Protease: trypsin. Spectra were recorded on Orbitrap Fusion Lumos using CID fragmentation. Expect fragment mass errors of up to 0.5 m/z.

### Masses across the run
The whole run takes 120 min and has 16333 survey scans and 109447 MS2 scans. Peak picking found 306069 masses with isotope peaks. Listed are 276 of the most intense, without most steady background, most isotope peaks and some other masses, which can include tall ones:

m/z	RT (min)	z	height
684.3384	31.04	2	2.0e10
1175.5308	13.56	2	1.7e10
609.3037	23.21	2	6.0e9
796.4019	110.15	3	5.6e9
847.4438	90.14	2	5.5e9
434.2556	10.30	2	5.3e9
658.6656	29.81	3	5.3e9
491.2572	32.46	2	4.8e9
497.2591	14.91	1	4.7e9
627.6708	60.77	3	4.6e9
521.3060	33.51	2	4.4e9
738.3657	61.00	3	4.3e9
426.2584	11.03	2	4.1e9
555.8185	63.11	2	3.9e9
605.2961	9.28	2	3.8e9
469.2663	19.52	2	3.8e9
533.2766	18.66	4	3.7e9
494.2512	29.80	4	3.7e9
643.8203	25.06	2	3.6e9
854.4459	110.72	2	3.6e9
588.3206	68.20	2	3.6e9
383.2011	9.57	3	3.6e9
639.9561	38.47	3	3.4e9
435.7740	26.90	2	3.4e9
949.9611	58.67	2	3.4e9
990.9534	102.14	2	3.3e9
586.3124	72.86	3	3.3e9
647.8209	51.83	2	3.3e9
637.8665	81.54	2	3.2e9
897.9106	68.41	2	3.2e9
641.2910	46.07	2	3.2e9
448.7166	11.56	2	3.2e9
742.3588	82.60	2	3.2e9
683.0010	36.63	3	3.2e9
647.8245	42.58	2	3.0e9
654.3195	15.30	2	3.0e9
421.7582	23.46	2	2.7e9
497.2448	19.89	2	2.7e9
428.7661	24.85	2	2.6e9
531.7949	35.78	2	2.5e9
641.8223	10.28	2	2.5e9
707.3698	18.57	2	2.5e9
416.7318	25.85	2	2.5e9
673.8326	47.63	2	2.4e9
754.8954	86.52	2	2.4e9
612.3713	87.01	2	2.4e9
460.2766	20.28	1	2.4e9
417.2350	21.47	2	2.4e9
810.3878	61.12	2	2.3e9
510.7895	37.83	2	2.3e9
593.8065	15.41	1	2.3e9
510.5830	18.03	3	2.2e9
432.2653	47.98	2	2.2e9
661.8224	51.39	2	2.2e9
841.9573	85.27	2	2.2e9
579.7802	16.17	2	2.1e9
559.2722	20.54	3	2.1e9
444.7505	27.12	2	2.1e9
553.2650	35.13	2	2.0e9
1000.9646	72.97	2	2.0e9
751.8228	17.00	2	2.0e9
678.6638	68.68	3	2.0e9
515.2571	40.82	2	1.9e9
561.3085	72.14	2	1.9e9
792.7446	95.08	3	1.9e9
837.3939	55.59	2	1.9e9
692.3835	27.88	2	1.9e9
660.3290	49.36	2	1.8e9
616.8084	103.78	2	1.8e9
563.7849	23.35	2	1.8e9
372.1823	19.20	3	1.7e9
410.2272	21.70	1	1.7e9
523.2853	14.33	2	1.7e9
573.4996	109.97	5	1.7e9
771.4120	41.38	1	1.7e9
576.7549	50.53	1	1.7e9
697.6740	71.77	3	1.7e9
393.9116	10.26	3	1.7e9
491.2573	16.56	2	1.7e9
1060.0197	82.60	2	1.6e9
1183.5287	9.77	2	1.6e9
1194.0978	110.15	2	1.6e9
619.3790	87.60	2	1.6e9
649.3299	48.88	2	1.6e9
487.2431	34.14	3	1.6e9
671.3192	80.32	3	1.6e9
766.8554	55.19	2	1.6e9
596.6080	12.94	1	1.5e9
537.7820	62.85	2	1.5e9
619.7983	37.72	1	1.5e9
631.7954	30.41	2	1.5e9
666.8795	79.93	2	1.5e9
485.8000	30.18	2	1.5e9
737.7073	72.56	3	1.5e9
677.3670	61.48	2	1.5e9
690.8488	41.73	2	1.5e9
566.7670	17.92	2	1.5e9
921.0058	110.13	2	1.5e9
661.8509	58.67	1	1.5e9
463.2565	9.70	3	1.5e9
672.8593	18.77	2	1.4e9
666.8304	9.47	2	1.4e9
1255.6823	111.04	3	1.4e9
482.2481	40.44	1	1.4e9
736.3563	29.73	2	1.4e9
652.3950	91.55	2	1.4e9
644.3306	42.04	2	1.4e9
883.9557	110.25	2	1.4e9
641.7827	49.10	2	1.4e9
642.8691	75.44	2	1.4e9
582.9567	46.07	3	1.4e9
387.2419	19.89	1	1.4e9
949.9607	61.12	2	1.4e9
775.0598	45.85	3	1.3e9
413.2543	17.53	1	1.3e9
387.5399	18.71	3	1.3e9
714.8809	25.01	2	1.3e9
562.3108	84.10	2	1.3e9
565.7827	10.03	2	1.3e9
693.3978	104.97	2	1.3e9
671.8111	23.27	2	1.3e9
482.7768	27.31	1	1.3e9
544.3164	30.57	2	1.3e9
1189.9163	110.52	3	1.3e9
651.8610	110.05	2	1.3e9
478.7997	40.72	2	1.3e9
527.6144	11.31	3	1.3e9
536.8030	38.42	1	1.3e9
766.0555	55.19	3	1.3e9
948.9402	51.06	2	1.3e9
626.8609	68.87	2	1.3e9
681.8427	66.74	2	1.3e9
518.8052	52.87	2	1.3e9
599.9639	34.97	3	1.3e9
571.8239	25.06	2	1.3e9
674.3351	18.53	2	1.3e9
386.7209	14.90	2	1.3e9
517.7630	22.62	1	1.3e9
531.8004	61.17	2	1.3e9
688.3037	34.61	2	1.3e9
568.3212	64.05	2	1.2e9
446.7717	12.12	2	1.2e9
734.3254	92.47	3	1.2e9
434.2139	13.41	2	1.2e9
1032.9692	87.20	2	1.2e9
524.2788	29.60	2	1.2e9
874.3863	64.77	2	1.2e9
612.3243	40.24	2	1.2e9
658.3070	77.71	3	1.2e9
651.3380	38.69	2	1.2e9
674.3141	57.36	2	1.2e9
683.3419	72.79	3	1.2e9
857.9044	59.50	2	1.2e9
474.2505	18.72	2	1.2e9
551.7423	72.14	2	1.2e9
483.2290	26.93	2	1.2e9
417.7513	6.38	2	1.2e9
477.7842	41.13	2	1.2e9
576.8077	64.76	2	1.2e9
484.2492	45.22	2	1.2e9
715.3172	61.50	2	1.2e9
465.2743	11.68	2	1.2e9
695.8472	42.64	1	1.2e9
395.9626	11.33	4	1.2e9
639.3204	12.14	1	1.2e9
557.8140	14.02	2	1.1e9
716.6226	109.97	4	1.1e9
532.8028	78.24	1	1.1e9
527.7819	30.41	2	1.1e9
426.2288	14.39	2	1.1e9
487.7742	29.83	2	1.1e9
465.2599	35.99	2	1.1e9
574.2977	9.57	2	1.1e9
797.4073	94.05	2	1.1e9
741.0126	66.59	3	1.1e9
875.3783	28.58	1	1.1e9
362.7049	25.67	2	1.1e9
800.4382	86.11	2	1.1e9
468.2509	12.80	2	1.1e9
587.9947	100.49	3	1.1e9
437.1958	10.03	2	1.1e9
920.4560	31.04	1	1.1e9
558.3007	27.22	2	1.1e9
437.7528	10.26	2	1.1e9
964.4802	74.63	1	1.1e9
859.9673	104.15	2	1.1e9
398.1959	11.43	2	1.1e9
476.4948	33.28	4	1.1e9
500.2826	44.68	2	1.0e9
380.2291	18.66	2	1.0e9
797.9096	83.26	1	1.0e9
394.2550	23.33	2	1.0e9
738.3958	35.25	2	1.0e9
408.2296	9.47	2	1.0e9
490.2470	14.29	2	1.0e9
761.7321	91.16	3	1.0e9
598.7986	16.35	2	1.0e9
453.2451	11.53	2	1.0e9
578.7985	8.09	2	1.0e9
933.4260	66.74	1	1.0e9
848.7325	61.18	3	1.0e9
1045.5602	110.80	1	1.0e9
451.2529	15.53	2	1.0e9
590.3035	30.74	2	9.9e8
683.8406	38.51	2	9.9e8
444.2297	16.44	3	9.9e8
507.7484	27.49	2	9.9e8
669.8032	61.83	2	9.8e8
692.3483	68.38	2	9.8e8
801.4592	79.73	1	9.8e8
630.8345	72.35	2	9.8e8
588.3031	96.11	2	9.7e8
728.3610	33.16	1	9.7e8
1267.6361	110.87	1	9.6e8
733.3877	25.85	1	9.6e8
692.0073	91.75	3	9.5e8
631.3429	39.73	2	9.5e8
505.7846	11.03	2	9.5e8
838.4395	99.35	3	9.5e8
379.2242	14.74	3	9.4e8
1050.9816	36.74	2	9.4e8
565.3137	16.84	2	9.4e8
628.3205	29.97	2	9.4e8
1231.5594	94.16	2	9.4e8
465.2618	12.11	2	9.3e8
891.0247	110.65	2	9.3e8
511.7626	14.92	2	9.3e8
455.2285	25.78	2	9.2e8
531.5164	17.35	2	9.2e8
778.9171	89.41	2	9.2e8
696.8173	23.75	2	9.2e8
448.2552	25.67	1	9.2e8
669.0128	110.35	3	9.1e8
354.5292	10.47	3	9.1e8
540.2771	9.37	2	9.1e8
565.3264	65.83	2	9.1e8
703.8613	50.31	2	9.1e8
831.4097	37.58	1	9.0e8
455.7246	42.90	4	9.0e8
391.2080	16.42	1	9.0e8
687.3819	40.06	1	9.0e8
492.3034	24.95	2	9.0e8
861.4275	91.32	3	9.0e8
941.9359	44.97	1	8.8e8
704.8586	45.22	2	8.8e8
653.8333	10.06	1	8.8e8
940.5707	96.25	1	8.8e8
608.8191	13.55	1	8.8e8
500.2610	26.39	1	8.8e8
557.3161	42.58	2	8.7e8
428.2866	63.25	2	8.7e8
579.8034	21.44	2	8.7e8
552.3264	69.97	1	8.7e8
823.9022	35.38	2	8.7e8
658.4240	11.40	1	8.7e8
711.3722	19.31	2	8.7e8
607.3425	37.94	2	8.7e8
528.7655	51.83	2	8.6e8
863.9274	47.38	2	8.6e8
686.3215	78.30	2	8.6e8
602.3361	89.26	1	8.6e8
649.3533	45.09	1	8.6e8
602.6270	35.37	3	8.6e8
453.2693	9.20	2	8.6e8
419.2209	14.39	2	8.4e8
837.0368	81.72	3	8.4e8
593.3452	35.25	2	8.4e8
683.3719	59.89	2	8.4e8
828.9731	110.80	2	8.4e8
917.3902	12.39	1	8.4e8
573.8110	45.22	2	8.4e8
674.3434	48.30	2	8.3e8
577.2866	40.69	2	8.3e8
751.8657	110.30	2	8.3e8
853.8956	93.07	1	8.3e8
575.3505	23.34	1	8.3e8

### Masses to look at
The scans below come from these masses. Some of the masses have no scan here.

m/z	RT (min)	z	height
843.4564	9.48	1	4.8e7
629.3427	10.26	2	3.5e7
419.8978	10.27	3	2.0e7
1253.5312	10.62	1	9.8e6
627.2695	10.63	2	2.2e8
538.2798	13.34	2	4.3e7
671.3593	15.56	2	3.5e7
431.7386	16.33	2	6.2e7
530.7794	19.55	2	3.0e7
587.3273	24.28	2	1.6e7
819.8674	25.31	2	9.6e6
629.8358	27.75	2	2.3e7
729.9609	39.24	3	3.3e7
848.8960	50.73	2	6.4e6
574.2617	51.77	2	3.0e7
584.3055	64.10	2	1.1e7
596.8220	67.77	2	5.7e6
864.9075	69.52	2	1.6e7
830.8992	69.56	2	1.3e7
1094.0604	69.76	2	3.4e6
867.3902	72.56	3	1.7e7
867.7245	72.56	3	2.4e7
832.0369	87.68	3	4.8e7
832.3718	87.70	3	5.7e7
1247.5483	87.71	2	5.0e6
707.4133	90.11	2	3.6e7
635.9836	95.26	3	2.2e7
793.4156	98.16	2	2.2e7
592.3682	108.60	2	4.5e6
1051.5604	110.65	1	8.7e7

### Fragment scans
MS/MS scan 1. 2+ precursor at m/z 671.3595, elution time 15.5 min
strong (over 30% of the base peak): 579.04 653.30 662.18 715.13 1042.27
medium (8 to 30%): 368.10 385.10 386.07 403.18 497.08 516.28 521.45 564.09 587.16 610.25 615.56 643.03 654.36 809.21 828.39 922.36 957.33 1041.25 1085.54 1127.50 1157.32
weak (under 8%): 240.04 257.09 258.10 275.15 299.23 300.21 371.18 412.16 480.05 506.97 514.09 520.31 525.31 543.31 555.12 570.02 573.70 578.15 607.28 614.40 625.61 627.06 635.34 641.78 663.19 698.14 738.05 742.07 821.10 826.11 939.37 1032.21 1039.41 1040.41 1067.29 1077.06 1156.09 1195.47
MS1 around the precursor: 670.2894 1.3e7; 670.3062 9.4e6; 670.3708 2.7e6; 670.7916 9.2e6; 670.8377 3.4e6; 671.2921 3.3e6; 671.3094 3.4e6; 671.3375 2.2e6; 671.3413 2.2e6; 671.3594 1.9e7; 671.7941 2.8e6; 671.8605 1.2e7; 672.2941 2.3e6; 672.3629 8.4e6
Best match: QQQELQALQQK 99%
Annotation:
- b2-NH3, 240.04
- y2-NH3, 258.10
- y2, 275.15
- b3-NH3, 368.10
- b3, 385.10
- y3-NH3, 386.07
- y3, 403.18
- b4-NH3, 497.08
- b4, 514.09
- y4, 516.28
- y9²⁺, 543.31
- y5, 587.16
- y10²⁺, 607.28
- b5-NH3, 610.25
- b5, 627.06
- precursor-H2O²⁺, 662.18
- y6, 715.13
- b7-NH3, 809.21
- y7, 828.39
- b8-NH3, 922.36
- y8, 957.33
- a9, 1039.41
- y9, 1085.54

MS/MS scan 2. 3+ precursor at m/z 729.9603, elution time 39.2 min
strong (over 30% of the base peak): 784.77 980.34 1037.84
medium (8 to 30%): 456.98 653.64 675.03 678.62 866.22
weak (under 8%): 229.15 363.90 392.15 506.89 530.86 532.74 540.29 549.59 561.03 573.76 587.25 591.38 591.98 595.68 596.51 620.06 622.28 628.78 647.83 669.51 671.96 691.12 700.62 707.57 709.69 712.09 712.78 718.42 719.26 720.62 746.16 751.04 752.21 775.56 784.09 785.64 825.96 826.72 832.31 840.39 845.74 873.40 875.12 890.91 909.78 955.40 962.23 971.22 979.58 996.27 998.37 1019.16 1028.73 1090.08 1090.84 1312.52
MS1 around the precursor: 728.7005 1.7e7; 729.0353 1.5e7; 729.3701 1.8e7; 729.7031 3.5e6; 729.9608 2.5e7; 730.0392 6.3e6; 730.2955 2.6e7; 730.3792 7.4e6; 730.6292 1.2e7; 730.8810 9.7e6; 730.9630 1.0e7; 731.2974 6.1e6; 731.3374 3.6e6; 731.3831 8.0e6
Best match: IDC[+125.0477]YPDEHGASEANC[+125.0477]SAR 99%
Annotation:
- b3, 456.98
- b8²⁺, 549.59
- y4, 561.03
- b4, 620.06
- y16³⁺, 653.64
- y5, 675.03
- y12²⁺, 678.62
- b12-H2O²⁺, 712.78
- y6, 746.16
- y14²⁺, 784.77
- b6, 832.31
- y15²⁺, 866.22
- y7, 875.12
- y8, 962.23
- y16²⁺, 980.34
- b17-H2O²⁺, 998.37
- y17²⁺, 1037.84

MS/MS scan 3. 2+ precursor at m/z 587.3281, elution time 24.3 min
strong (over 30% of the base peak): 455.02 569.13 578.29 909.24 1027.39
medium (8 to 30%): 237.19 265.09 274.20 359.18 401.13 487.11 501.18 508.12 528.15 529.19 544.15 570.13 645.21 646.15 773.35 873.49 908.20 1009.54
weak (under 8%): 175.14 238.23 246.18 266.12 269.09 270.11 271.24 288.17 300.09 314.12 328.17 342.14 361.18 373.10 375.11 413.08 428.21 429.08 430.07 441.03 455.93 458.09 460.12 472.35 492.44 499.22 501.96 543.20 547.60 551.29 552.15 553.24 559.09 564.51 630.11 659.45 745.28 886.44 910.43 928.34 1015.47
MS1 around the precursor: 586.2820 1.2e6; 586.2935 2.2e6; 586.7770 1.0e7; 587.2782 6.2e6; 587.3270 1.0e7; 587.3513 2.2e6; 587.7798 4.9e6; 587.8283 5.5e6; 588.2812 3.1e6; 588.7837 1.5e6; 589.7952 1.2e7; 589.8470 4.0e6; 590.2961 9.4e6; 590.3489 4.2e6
Best match: GTELQTGQLVK 99%
Annotation:
- y2, 246.18
- y3-NH3, 342.14
- y3, 359.18
- a4, 373.10
- b4, 401.13
- y4, 487.11
- a5, 501.18
- y9²⁺, 508.12
- b5, 529.19
- y5, 544.15
- precursor-H2O²⁺, 578.29
- b6, 630.11
- y6, 645.21
- y7, 773.35
- y8, 886.44
- b9, 928.34
- b10-H2O, 1009.54
- y9, 1015.47
- b10, 1027.39

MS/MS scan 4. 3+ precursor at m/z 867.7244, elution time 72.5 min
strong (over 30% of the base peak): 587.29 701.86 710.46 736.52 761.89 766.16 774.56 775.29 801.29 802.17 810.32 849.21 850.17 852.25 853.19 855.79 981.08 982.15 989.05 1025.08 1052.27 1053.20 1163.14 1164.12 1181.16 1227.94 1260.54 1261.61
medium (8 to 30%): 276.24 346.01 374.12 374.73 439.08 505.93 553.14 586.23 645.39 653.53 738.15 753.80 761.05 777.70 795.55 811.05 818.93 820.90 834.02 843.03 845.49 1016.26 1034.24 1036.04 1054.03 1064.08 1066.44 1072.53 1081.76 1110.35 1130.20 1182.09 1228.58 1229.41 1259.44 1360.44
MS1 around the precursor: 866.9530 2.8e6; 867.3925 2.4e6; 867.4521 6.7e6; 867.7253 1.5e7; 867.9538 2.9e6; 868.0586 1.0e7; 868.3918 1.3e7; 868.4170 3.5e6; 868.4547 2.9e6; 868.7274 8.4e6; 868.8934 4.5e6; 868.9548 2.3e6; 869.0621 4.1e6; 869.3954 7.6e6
Best match: ENVHILNGNAEDLEAEC[+125.0477]ANYEK as its M+1 isotope 98%
Annotation:
- y3, 439.08
- y4, 553.14
- b11-H2O²⁺, 587.29
- b12²⁺, 653.53
- b13²⁺, 710.46
- b14²⁺, 774.56
- b15²⁺, 810.32
- y6, 852.25
- y6 isotope, 853.19
- y7, 981.08
- y7 isotope, 982.15
- b17²⁺, 989.05
- y8-H2O or a10, 1034.24
- y8, 1052.27
- b19-H2O²⁺, 1072.53
- b19²⁺, 1081.76
- b20²⁺, 1163.14
- y9, 1181.16
- y9 isotope, 1182.09
- b21²⁺, 1227.94

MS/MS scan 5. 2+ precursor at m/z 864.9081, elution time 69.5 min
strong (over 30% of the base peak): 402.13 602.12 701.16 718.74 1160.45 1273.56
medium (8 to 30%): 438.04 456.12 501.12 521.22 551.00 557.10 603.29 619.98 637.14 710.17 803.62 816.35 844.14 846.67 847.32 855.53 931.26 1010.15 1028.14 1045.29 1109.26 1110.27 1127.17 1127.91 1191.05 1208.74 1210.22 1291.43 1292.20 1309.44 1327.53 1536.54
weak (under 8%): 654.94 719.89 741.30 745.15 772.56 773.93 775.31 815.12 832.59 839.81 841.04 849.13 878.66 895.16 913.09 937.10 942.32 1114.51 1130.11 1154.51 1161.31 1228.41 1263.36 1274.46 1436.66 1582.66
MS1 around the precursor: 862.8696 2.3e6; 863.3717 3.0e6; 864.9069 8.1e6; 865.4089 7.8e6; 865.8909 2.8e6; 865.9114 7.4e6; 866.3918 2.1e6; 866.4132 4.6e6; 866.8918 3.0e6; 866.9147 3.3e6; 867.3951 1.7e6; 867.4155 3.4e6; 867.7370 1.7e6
Best match: EYYLDNDDVTVNIR 99%
Annotation:
- y3, 402.13
- b3-H2O, 438.04
- b3, 456.12
- y4, 501.12
- b4-H2O, 551.00
- y5, 602.12
- y5 isotope, 603.29
- y11²⁺, 637.14
- y6, 701.16
- y12²⁺, 718.74
- y7, 816.35
- precursor-H2O²⁺, 855.53
- b7-H2O, 895.16
- b7, 913.09
- y8, 931.26
- b8-H2O, 1010.15
- b8, 1028.14
- y9, 1045.29
- b9-H2O, 1109.26
- b9, 1127.17
- y10, 1160.45
- y10 isotope, 1161.31
- b10-H2O, 1210.22
- b10, 1228.41
- y11, 1273.56
- y11 isotope, 1274.46
- b11-H2O, 1309.44
- b11, 1327.53
- y12, 1436.66
- b13-H2O, 1536.54
- y13-NH3, 1582.66

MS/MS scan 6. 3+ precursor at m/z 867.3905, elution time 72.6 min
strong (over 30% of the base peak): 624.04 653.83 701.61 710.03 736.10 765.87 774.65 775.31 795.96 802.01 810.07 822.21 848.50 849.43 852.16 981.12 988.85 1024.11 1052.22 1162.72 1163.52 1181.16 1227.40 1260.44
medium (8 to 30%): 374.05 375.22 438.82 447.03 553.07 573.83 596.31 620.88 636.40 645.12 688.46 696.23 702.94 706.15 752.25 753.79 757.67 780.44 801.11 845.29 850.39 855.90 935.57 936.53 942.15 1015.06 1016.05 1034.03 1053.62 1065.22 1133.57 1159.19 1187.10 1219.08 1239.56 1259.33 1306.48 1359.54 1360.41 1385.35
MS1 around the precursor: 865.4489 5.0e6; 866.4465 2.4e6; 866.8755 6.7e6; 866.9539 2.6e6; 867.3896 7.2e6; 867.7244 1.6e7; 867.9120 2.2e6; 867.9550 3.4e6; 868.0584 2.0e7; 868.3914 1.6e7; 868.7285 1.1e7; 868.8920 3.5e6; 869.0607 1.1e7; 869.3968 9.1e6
Best match: ENVHILNGNAEDLEAEC[+125.0477]ANYEK 99%
Annotation:
- y4, 553.07
- b11²⁺, 596.31
- y5, 624.04
- b12-NH3²⁺ or b12-H2O²⁺, 645.12
- b12²⁺, 653.83
- y11-H2O²⁺, 696.23
- b6, 706.15
- b13²⁺, 710.03
- b14²⁺, 774.65
- b15²⁺, 810.07
- y6, 852.16
- y7, 981.12
- b17²⁺, 988.85
- b18²⁺, 1024.11
- y8, 1052.22
- b20²⁺, 1162.72
- y9, 1181.16
- b21²⁺, 1227.40
- b12, 1306.48

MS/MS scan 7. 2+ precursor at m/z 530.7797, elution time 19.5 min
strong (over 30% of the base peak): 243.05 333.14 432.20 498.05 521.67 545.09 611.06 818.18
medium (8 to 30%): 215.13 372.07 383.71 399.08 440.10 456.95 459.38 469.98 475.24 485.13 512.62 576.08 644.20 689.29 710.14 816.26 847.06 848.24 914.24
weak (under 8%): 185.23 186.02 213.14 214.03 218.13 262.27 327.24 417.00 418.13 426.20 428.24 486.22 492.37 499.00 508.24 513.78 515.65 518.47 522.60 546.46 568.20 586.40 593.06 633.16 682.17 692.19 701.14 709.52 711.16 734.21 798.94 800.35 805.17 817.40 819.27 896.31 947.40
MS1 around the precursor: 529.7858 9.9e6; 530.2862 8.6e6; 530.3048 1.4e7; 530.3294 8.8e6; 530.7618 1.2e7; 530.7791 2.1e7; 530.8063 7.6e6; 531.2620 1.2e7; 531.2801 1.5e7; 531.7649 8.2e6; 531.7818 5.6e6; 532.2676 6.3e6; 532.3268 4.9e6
Best match: LEELTNVDK 99%
Annotation:
- a2, 215.13
- b2, 243.05
- b3, 372.07
- y4, 475.24
- b4, 485.13
- b4 isotope, 486.22
- precursor-H2O²⁺, 521.67
- b5-H2O, 568.20
- y5, 576.08
- b5, 586.40
- b6-H2O, 682.17
- y6, 689.29
- y7-H2O, 800.35
- y7, 818.18
- y7 isotope, 819.27
- b8-H2O, 896.31
- b8, 914.24
- y8, 947.40

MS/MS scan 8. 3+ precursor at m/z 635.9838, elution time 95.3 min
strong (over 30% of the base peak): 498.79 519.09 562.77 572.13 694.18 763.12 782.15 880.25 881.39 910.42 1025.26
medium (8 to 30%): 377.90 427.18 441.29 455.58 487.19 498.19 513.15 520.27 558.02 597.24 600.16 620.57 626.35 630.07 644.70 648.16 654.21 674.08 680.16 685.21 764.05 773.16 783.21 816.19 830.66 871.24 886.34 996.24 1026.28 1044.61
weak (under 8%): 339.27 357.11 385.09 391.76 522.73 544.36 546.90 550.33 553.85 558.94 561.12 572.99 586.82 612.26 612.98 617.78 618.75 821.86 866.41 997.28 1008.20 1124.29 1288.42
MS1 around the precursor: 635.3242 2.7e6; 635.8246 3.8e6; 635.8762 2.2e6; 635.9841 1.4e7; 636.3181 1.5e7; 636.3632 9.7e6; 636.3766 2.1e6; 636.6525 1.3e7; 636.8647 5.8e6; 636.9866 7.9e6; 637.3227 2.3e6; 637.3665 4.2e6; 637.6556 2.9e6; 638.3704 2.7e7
Best match: FLHDIGVVDFDEPFQK 99%
Annotation:
- b7²⁺, 391.76
- b8²⁺, 441.29
- y7²⁺, 455.58
- b9²⁺, 498.79
- b4 or y8²⁺, 513.15
- y4, 519.09
- y4 isotope, 520.27
- y9²⁺, 562.77
- b10²⁺, 572.13
- y10²⁺, 612.26
- b11-H2O²⁺, 620.57
- b5, 626.35
- y5, 648.16
- b12-H2O²⁺, 685.21
- b12²⁺, 694.18
- y6, 763.12
- y6 isotope, 764.05
- b7, 782.15
- b7 isotope, 783.21
- b14²⁺, 816.19
- b15²⁺ or y15²⁺, 880.25
- y7, 910.42
- b9, 996.24
- b9 isotope, 997.28
- y8-NH3, 1008.20
- y8, 1025.26
- y8 isotope, 1026.28
- y9, 1124.29

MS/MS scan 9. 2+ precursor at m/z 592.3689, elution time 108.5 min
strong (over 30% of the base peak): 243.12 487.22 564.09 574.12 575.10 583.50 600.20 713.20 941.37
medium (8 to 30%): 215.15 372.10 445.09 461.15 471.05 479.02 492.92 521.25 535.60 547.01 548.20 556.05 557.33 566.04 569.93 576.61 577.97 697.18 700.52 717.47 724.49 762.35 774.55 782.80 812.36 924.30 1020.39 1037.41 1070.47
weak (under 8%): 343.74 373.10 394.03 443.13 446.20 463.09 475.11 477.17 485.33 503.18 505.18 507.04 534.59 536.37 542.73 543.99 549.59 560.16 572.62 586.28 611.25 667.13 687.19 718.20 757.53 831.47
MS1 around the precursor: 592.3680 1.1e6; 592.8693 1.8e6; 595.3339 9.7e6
Best match: IEEVLLNLLK 99%
Annotation:
- b2, 243.12
- b3, 372.10
- y3, 373.10
- a4, 443.13
- b4, 471.05
- y4, 487.22
- y9²⁺, 535.60
- b5-H2O, 566.04
- precursor-H2O²⁺, 583.50
- y5, 600.20
- b6, 697.18
- y6, 713.20
- y7, 812.36
- b8, 924.30
- y8, 941.37
- b9-NH3, 1020.39
- b9, 1037.41
- y9, 1070.47

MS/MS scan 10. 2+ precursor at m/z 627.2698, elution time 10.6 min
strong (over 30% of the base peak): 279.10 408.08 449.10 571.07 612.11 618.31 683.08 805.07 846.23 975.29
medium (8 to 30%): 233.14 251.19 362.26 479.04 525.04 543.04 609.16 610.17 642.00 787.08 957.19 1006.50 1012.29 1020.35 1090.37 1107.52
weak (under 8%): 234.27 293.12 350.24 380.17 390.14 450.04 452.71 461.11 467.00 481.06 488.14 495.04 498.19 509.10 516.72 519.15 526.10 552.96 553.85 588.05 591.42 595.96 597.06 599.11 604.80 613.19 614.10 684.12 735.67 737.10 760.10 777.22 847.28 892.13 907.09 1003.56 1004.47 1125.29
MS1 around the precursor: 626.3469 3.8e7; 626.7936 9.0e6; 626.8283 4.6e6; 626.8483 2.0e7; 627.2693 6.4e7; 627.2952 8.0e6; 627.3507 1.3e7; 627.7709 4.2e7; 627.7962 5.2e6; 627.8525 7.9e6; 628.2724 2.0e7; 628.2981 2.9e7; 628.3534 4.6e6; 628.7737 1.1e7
Best match: YDEYAYSQSK 99%
Annotation:
- a2, 251.19
- b2, 279.10
- y3, 362.26
- b3-H2O, 390.14
- b3, 408.08
- y4, 449.10
- y4 isotope, 450.04
- y8²⁺, 488.14
- a4, 543.04
- b4-H2O, 552.96
- b4, 571.07
- y5, 612.11
- y5 isotope, 613.19
- a5, 614.10
- precursor-H2O²⁺, 618.31
- b5, 642.00
- y6, 683.08
- y6 isotope, 684.12
- a6, 777.22
- b6-H2O, 787.08
- b6, 805.07
- y7, 846.23
- y7 isotope, 847.28
- b7, 892.13
- y8-H2O, 957.19
- y8, 975.29
- b8, 1020.35
- y9, 1090.37
- b9, 1107.52

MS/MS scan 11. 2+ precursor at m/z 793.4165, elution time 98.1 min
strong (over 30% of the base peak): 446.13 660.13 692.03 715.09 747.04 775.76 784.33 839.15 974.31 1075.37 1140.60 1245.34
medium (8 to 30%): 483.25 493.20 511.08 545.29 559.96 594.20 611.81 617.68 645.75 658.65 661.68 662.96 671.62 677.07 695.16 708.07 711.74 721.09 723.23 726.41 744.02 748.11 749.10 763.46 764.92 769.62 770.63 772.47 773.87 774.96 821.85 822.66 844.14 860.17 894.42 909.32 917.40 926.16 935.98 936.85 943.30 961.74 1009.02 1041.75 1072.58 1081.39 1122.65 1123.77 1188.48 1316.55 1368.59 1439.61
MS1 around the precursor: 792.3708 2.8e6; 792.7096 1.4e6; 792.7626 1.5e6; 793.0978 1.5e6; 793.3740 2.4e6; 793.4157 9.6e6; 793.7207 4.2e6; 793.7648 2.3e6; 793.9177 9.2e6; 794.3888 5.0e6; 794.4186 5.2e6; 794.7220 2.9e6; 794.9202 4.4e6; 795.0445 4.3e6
Best match: GVLAGLTNISDVC[+125.0477]AK 99%
Annotation:
- y3, 446.13
- a6, 483.25
- b6-H2O, 493.20
- b6, 511.08
- y4, 545.29
- b7-H2O, 594.20
- y12²⁺, 658.65
- y5, 660.13
- y13²⁺, 715.09
- b8, 726.41
- y6, 747.04
- y6 isotope, 748.11
- y14²⁺, 764.92
- precursor-H2O²⁺, 784.33
- b9, 839.15
- y7, 860.17
- b10-NH3, 909.32
- b10, 926.16
- y8, 974.31
- y9, 1075.37
- b12, 1140.60
- y10, 1188.48
- y11, 1245.34
- y12, 1316.55
- b13, 1368.59
- b14, 1439.61

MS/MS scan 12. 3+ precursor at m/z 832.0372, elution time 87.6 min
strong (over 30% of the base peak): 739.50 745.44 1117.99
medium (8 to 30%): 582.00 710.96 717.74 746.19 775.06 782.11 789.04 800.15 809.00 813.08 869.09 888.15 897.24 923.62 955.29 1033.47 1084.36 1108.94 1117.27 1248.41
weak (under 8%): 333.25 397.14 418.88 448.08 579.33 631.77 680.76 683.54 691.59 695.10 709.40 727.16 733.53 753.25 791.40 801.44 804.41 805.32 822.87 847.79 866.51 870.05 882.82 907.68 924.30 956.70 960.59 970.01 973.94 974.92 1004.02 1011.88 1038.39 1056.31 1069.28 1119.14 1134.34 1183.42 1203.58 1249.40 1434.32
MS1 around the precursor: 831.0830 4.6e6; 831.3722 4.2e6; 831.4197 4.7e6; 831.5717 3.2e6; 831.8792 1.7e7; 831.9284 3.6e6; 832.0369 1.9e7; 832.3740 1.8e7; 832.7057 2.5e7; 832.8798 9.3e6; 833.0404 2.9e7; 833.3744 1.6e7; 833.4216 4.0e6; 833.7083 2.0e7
Best match: AGMPDIDFDREYNTSAEYPFR 99%
Annotation:
- y3, 418.88
- y4, 582.00
- y5, 710.96
- y18-H2O³⁺, 739.50
- y18³⁺, 745.44
- y6, 782.11
- y19³⁺, 789.04
- b14²⁺, 813.08
- y7, 869.09
- y7 isotope, 870.05
- y15²⁺, 955.29
- b17²⁺, 956.70
- y16²⁺, 1011.88
- b18²⁺, 1038.39
- y17²⁺, 1069.28
- y9, 1084.36
- y18-H2O²⁺, 1108.94
- y18²⁺, 1117.99
- y19²⁺, 1183.42

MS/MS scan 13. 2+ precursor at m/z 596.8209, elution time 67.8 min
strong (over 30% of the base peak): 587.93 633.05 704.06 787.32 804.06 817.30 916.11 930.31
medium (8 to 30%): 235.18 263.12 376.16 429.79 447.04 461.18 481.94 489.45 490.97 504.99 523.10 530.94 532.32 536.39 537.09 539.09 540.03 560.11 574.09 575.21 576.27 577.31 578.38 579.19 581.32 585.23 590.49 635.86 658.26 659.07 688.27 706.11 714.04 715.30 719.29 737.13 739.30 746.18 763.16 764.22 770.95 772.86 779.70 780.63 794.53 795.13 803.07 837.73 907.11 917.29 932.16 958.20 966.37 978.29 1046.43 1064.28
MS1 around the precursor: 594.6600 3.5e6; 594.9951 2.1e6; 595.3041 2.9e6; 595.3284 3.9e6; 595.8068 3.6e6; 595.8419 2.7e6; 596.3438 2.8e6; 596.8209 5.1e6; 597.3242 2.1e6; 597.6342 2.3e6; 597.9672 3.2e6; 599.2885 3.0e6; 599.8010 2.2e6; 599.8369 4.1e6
Best match: VYLLAWGENK 99%
Annotation:
- b2, 263.12
- b3, 376.16
- y4, 447.04
- a4, 461.18
- b5, 560.11
- precursor-H2O²⁺, 587.93
- y5, 633.05
- y6, 704.06
- b6, 746.18
- y7, 817.30
- y8, 930.31
- b8, 932.16
- b9, 1046.43

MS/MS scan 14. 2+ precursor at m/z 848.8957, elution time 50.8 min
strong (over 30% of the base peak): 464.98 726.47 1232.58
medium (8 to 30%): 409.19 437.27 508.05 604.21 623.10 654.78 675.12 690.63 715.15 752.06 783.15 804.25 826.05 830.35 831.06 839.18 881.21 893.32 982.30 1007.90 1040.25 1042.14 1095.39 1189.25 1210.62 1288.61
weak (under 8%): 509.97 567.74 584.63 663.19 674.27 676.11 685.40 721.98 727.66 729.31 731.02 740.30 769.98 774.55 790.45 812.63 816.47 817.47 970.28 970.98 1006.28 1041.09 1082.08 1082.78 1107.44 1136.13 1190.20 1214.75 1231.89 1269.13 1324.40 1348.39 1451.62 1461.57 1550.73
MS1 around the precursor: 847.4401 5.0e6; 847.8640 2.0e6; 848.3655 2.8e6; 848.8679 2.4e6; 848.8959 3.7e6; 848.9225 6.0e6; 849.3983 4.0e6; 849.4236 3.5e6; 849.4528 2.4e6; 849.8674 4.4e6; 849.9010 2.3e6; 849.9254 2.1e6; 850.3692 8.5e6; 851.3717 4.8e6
Best match: MIQNDLTEEDVYAR 99%
Annotation:
- y3, 409.19
- y4, 508.05
- y5, 623.10
- b6, 715.15
- y12²⁺, 726.47
- y6, 752.06
- y13²⁺, 783.15
- y7, 881.21
- y8, 982.30
- y9, 1095.39
- b10, 1189.25
- b10 isotope, 1190.20
- y10, 1210.62
- b11, 1288.61
- y11, 1324.40
- b12, 1451.62

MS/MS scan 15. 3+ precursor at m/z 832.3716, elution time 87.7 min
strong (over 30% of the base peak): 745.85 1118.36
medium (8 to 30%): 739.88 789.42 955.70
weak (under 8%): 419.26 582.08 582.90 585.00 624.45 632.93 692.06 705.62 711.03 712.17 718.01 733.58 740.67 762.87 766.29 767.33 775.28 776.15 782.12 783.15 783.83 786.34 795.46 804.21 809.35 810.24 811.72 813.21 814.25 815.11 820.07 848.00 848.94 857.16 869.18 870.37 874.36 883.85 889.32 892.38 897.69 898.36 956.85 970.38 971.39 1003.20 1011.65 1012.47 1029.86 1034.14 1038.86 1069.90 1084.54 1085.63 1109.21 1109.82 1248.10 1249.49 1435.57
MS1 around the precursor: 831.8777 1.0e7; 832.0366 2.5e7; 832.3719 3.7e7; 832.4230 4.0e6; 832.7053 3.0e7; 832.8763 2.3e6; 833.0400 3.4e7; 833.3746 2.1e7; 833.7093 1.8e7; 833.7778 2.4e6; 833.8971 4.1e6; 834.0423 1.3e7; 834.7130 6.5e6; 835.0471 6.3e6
Best match: AGMPDIDFDREYNTSAEYPFR as its M+1 isotope 98%
Annotation:
- y4, 582.08
- y5, 711.03
- y5 isotope, 712.17
- y18-H2O³⁺ or y18-NH3³⁺, 739.88
- y18³⁺, 745.85
- b13²⁺, 762.87
- y6, 782.12
- y19³⁺, 789.42
- b14²⁺, 813.21
- y7, 869.18
- y7 isotope, 870.37
- b16²⁺, 892.38
- y15²⁺, 955.70
- y8, 970.38
- b10 or y18²⁺, 1118.36

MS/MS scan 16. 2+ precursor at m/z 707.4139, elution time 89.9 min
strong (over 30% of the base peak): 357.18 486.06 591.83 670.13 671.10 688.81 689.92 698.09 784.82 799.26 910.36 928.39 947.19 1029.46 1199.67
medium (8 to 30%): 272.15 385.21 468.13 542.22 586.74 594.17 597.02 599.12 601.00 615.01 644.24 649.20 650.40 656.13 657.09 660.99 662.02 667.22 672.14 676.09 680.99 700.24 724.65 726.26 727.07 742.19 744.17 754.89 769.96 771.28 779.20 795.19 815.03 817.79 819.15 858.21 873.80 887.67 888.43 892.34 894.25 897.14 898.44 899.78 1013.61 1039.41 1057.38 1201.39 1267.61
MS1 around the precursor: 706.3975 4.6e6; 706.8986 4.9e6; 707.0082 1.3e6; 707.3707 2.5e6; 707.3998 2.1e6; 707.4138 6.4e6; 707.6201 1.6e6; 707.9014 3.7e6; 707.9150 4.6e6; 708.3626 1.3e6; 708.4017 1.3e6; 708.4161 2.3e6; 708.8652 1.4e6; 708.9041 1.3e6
Best match: TLGLTEVTIEPLK 99%
Annotation:
- b3, 272.15
- y3, 357.18
- b4, 385.21
- b5-H2O or y4-H2O, 468.13
- y4 or b5, 486.06
- b6-H2O, 597.02
- y5, 599.12
- b6, 615.01
- precursor-H2O²⁺, 698.09
- y6, 700.24
- y7, 799.26
- b9-H2O, 910.36
- y8, 928.39
- y9, 1029.46
- b10-H2O, 1039.41
- b10, 1057.38
- y11, 1199.67
- b12, 1267.61

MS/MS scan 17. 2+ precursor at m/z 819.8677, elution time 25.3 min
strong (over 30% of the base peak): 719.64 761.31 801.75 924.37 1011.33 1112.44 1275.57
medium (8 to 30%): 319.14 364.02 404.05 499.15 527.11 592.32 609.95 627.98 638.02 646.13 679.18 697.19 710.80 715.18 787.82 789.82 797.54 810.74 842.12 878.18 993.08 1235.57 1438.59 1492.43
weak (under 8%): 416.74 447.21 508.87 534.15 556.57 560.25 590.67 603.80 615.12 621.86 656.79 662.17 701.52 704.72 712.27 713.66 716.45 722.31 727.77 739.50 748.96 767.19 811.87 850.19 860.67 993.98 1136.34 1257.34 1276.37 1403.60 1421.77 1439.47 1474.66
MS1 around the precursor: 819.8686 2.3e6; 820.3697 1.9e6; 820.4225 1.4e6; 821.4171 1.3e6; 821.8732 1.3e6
Best match: SIYYTSYDNQDAAK 99%
Annotation:
- b3, 364.02
- y4, 404.05
- a4, 499.15
- b4, 527.11
- y10²⁺, 556.57
- b5, 627.98
- y6, 646.13
- b6-H2O, 697.19
- y12-H2O²⁺, 710.80
- b6, 715.18
- y12²⁺, 719.64
- y7, 761.31
- precursor-H2O²⁺, 810.74
- b7, 878.18
- y8, 924.37
- y9, 1011.33
- y10, 1112.44
- b10, 1235.57
- y11-H2O, 1257.34
- y11, 1275.57
- b12-H2O, 1403.60
- y12, 1438.59
- y12 isotope, 1439.47
- b13-H2O, 1474.66
- b13, 1492.43

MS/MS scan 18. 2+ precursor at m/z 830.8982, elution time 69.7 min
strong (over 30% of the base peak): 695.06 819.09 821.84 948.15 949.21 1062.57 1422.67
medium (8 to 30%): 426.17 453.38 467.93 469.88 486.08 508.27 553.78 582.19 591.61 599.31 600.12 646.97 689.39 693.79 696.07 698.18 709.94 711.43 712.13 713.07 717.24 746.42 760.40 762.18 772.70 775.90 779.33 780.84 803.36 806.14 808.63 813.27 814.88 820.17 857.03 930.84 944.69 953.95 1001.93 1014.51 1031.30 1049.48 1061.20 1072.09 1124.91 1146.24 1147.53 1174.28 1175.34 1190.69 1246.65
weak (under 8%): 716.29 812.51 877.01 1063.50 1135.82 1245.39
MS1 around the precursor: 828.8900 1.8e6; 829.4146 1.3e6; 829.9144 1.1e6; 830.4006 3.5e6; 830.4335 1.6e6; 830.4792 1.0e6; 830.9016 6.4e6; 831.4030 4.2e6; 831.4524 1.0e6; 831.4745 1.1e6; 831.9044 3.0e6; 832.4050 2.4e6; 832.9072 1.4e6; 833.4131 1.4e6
Best match: DGNQALIEPMSLDEK as its M+1 isotope 99%
Annotation:
- b5-H2O, 467.93
- b5 or y4-H2O, 486.08
- b7-NH3, 695.06
- b7, 712.13
- y14²⁺, 772.70
- y7, 819.09
- y8, 948.15
- y9, 1061.20
- y10, 1174.28
- y11, 1245.39

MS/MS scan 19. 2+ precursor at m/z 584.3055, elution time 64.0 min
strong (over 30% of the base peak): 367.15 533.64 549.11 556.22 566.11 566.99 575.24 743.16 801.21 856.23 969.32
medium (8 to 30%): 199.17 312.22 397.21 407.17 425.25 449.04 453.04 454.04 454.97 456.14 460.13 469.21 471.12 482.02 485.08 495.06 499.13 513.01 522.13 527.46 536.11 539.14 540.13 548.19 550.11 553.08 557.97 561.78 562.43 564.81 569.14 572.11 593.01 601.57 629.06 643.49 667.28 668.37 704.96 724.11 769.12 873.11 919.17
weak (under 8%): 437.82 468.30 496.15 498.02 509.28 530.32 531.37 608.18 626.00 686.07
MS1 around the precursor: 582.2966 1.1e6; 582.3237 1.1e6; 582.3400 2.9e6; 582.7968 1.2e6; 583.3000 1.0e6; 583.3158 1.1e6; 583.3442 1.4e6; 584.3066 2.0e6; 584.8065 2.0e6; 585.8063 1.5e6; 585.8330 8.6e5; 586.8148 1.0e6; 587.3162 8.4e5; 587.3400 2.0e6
Best match: TPLLNFDYGK 99%
Annotation:
- b3, 312.22
- y3, 367.15
- a4, 397.21
- b4-H2O, 407.17
- b4, 425.25
- y4, 482.02
- y8²⁺, 485.08
- b5-NH3, 522.13
- y9²⁺, 533.64
- b5, 539.14
- precursor-H2O²⁺, 575.24
- y5, 629.06
- b6, 686.07
- y6, 743.16
- b7, 801.21
- y7, 856.23
- y8, 969.32

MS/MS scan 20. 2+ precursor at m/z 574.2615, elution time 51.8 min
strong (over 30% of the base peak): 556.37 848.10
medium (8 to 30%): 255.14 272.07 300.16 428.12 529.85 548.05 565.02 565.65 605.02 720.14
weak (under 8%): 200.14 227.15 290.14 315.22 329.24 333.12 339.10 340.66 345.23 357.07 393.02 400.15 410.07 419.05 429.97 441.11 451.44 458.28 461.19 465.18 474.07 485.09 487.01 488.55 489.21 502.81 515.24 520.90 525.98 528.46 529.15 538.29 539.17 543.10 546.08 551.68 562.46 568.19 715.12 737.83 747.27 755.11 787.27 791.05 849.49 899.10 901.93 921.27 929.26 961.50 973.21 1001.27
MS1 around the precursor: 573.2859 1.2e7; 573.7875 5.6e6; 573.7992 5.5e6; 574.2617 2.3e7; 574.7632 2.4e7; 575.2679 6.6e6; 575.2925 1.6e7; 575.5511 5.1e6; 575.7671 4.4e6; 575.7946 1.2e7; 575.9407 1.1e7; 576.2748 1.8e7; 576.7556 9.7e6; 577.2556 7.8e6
Best match: WLGADWEDR 99%
Annotation:
- a2, 272.07
- y2, 290.14
- b2, 300.16
- b3-H2O, 339.10
- b3, 357.07
- b4-H2O, 410.07
- y3, 419.05
- b4, 428.12
- b5, 543.10
- precursor-H2O²⁺, 565.02
- y4, 605.02
- y5, 720.14
- y7, 848.10
- b8, 973.21

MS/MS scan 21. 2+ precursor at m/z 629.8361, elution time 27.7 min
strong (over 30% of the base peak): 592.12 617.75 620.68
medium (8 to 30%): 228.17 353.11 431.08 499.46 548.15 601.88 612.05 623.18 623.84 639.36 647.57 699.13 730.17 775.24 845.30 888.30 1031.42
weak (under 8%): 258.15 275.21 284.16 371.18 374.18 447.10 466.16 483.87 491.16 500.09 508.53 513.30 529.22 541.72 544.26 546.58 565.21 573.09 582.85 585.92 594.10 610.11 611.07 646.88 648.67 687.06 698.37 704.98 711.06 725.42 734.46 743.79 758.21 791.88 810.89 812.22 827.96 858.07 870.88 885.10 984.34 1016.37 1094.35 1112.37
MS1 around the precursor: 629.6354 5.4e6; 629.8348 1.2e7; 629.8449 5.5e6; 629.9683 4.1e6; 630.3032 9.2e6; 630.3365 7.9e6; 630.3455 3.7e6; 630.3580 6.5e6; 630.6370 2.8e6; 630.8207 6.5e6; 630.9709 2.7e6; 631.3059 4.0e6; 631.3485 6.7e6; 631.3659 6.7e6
Best match: INGEDVSIGVQK 99%
Annotation:
- b2, 228.17
- y2, 275.21
- y3, 374.18
- y4, 431.08
- b5, 529.22
- y5, 544.26
- b6-H2O, 610.11
- b6-NH3, 611.07
- precursor-H2O²⁺, 620.68
- y7, 730.17
- y8, 845.30
- b10, 984.34
- y10, 1031.42
- b11-H2O, 1094.35
- b11, 1112.37

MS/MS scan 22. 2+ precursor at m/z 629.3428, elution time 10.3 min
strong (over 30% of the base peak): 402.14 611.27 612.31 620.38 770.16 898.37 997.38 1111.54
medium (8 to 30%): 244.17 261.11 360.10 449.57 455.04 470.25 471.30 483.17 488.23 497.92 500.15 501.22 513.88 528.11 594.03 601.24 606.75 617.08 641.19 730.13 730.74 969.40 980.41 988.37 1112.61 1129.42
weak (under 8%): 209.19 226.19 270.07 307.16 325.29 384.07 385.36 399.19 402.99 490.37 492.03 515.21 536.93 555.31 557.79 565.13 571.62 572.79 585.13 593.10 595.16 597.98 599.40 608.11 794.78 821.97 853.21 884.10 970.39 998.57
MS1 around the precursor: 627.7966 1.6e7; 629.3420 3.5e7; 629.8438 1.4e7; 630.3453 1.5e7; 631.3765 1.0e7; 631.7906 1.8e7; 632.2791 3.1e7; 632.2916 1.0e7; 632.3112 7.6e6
Best match: IREEIEQVNK 99%
Annotation:
- y2-NH3, 244.17
- y2, 261.11
- b2, 270.07
- y3, 360.10
- b3, 399.19
- y4-H2O, 470.25
- y4-NH3, 471.30
- y4, 488.23
- a4, 500.15
- b4, 528.11
- y5, 617.08
- precursor-H2O²⁺, 620.38
- b5, 641.19
- y6, 730.13
- b6, 770.16
- b7, 898.37
- a8, 969.40
- b8-NH3, 980.41
- y8, 988.37
- b8, 997.38
- b8 isotope, 998.57
- b9, 1111.54
- b9 isotope, 1112.61

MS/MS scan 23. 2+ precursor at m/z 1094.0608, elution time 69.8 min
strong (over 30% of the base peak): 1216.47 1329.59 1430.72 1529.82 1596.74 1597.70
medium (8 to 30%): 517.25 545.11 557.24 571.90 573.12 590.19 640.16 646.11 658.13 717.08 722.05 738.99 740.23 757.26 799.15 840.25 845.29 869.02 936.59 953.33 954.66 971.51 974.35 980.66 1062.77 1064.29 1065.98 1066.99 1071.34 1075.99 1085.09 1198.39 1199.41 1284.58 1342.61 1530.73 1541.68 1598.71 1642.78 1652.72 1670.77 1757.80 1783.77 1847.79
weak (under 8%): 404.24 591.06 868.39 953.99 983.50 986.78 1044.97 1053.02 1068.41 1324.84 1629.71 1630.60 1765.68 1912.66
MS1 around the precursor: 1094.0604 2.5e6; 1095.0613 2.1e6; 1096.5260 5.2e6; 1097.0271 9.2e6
Best match: LTNTDIVTLQNEQAELEQK 99%
Annotation:
- y3, 404.24
- y4, 517.25
- b5, 545.11
- b6-H2O, 640.16
- b6, 658.13
- b7-NH3, 740.23
- b7, 757.26
- b8-H2O, 840.25
- y7, 845.29
- b9, 971.51
- y8, 974.35
- y17²⁺, 986.78
- precursor-H2O²⁺, 1085.09
- y10-NH3, 1199.41
- y10, 1216.47
- y11, 1329.59
- b12, 1342.61
- y12, 1430.72
- y13, 1529.82
- y13 isotope, 1530.73
- b14, 1541.68
- y14, 1642.78
- b15-H2O, 1652.72
- b15, 1670.77
- y15, 1757.80
- b16-H2O, 1765.68
- b16, 1783.77

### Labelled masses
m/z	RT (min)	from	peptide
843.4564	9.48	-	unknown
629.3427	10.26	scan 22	IREEIEQVNK
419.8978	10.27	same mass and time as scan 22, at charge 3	IREEIEQVNK
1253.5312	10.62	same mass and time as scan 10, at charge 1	YDEYAYSQSK
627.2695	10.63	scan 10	YDEYAYSQSK
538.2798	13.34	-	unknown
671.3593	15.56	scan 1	QQQELQALQQK
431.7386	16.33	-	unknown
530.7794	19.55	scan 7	LEELTNVDK
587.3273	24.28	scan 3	GTELQTGQLVK
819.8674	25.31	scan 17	SIYYTSYDNQDAAK
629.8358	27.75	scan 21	INGEDVSIGVQK
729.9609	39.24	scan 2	IDC[+125.0477]YPDEHGASEANC[+125.0477]SAR
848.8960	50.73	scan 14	MIQNDLTEEDVYAR
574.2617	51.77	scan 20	WLGADWEDR
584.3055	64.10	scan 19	TPLLNFDYGK
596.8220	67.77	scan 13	VYLLAWGENK
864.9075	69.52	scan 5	EYYLDNDDVTVNIR
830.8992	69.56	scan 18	DGNQALIEPMSLDEK as its M+1 isotope
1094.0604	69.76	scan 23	LTNTDIVTLQNEQAELEQK
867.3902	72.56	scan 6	ENVHILNGNAEDLEAEC[+125.0477]ANYEK
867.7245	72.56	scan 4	ENVHILNGNAEDLEAEC[+125.0477]ANYEK as its M+1 isotope
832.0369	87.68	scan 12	AGMPDIDFDREYNTSAEYPFR
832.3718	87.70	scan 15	AGMPDIDFDREYNTSAEYPFR as its M+1 isotope
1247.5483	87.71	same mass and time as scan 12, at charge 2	AGMPDIDFDREYNTSAEYPFR
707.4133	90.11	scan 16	TLGLTEVTIEPLK
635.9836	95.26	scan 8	FLHDIGVVDFDEPFQK
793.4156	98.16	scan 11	GVLAGLTNISDVC[+125.0477]AK
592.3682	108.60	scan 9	IEEVLLNLLK
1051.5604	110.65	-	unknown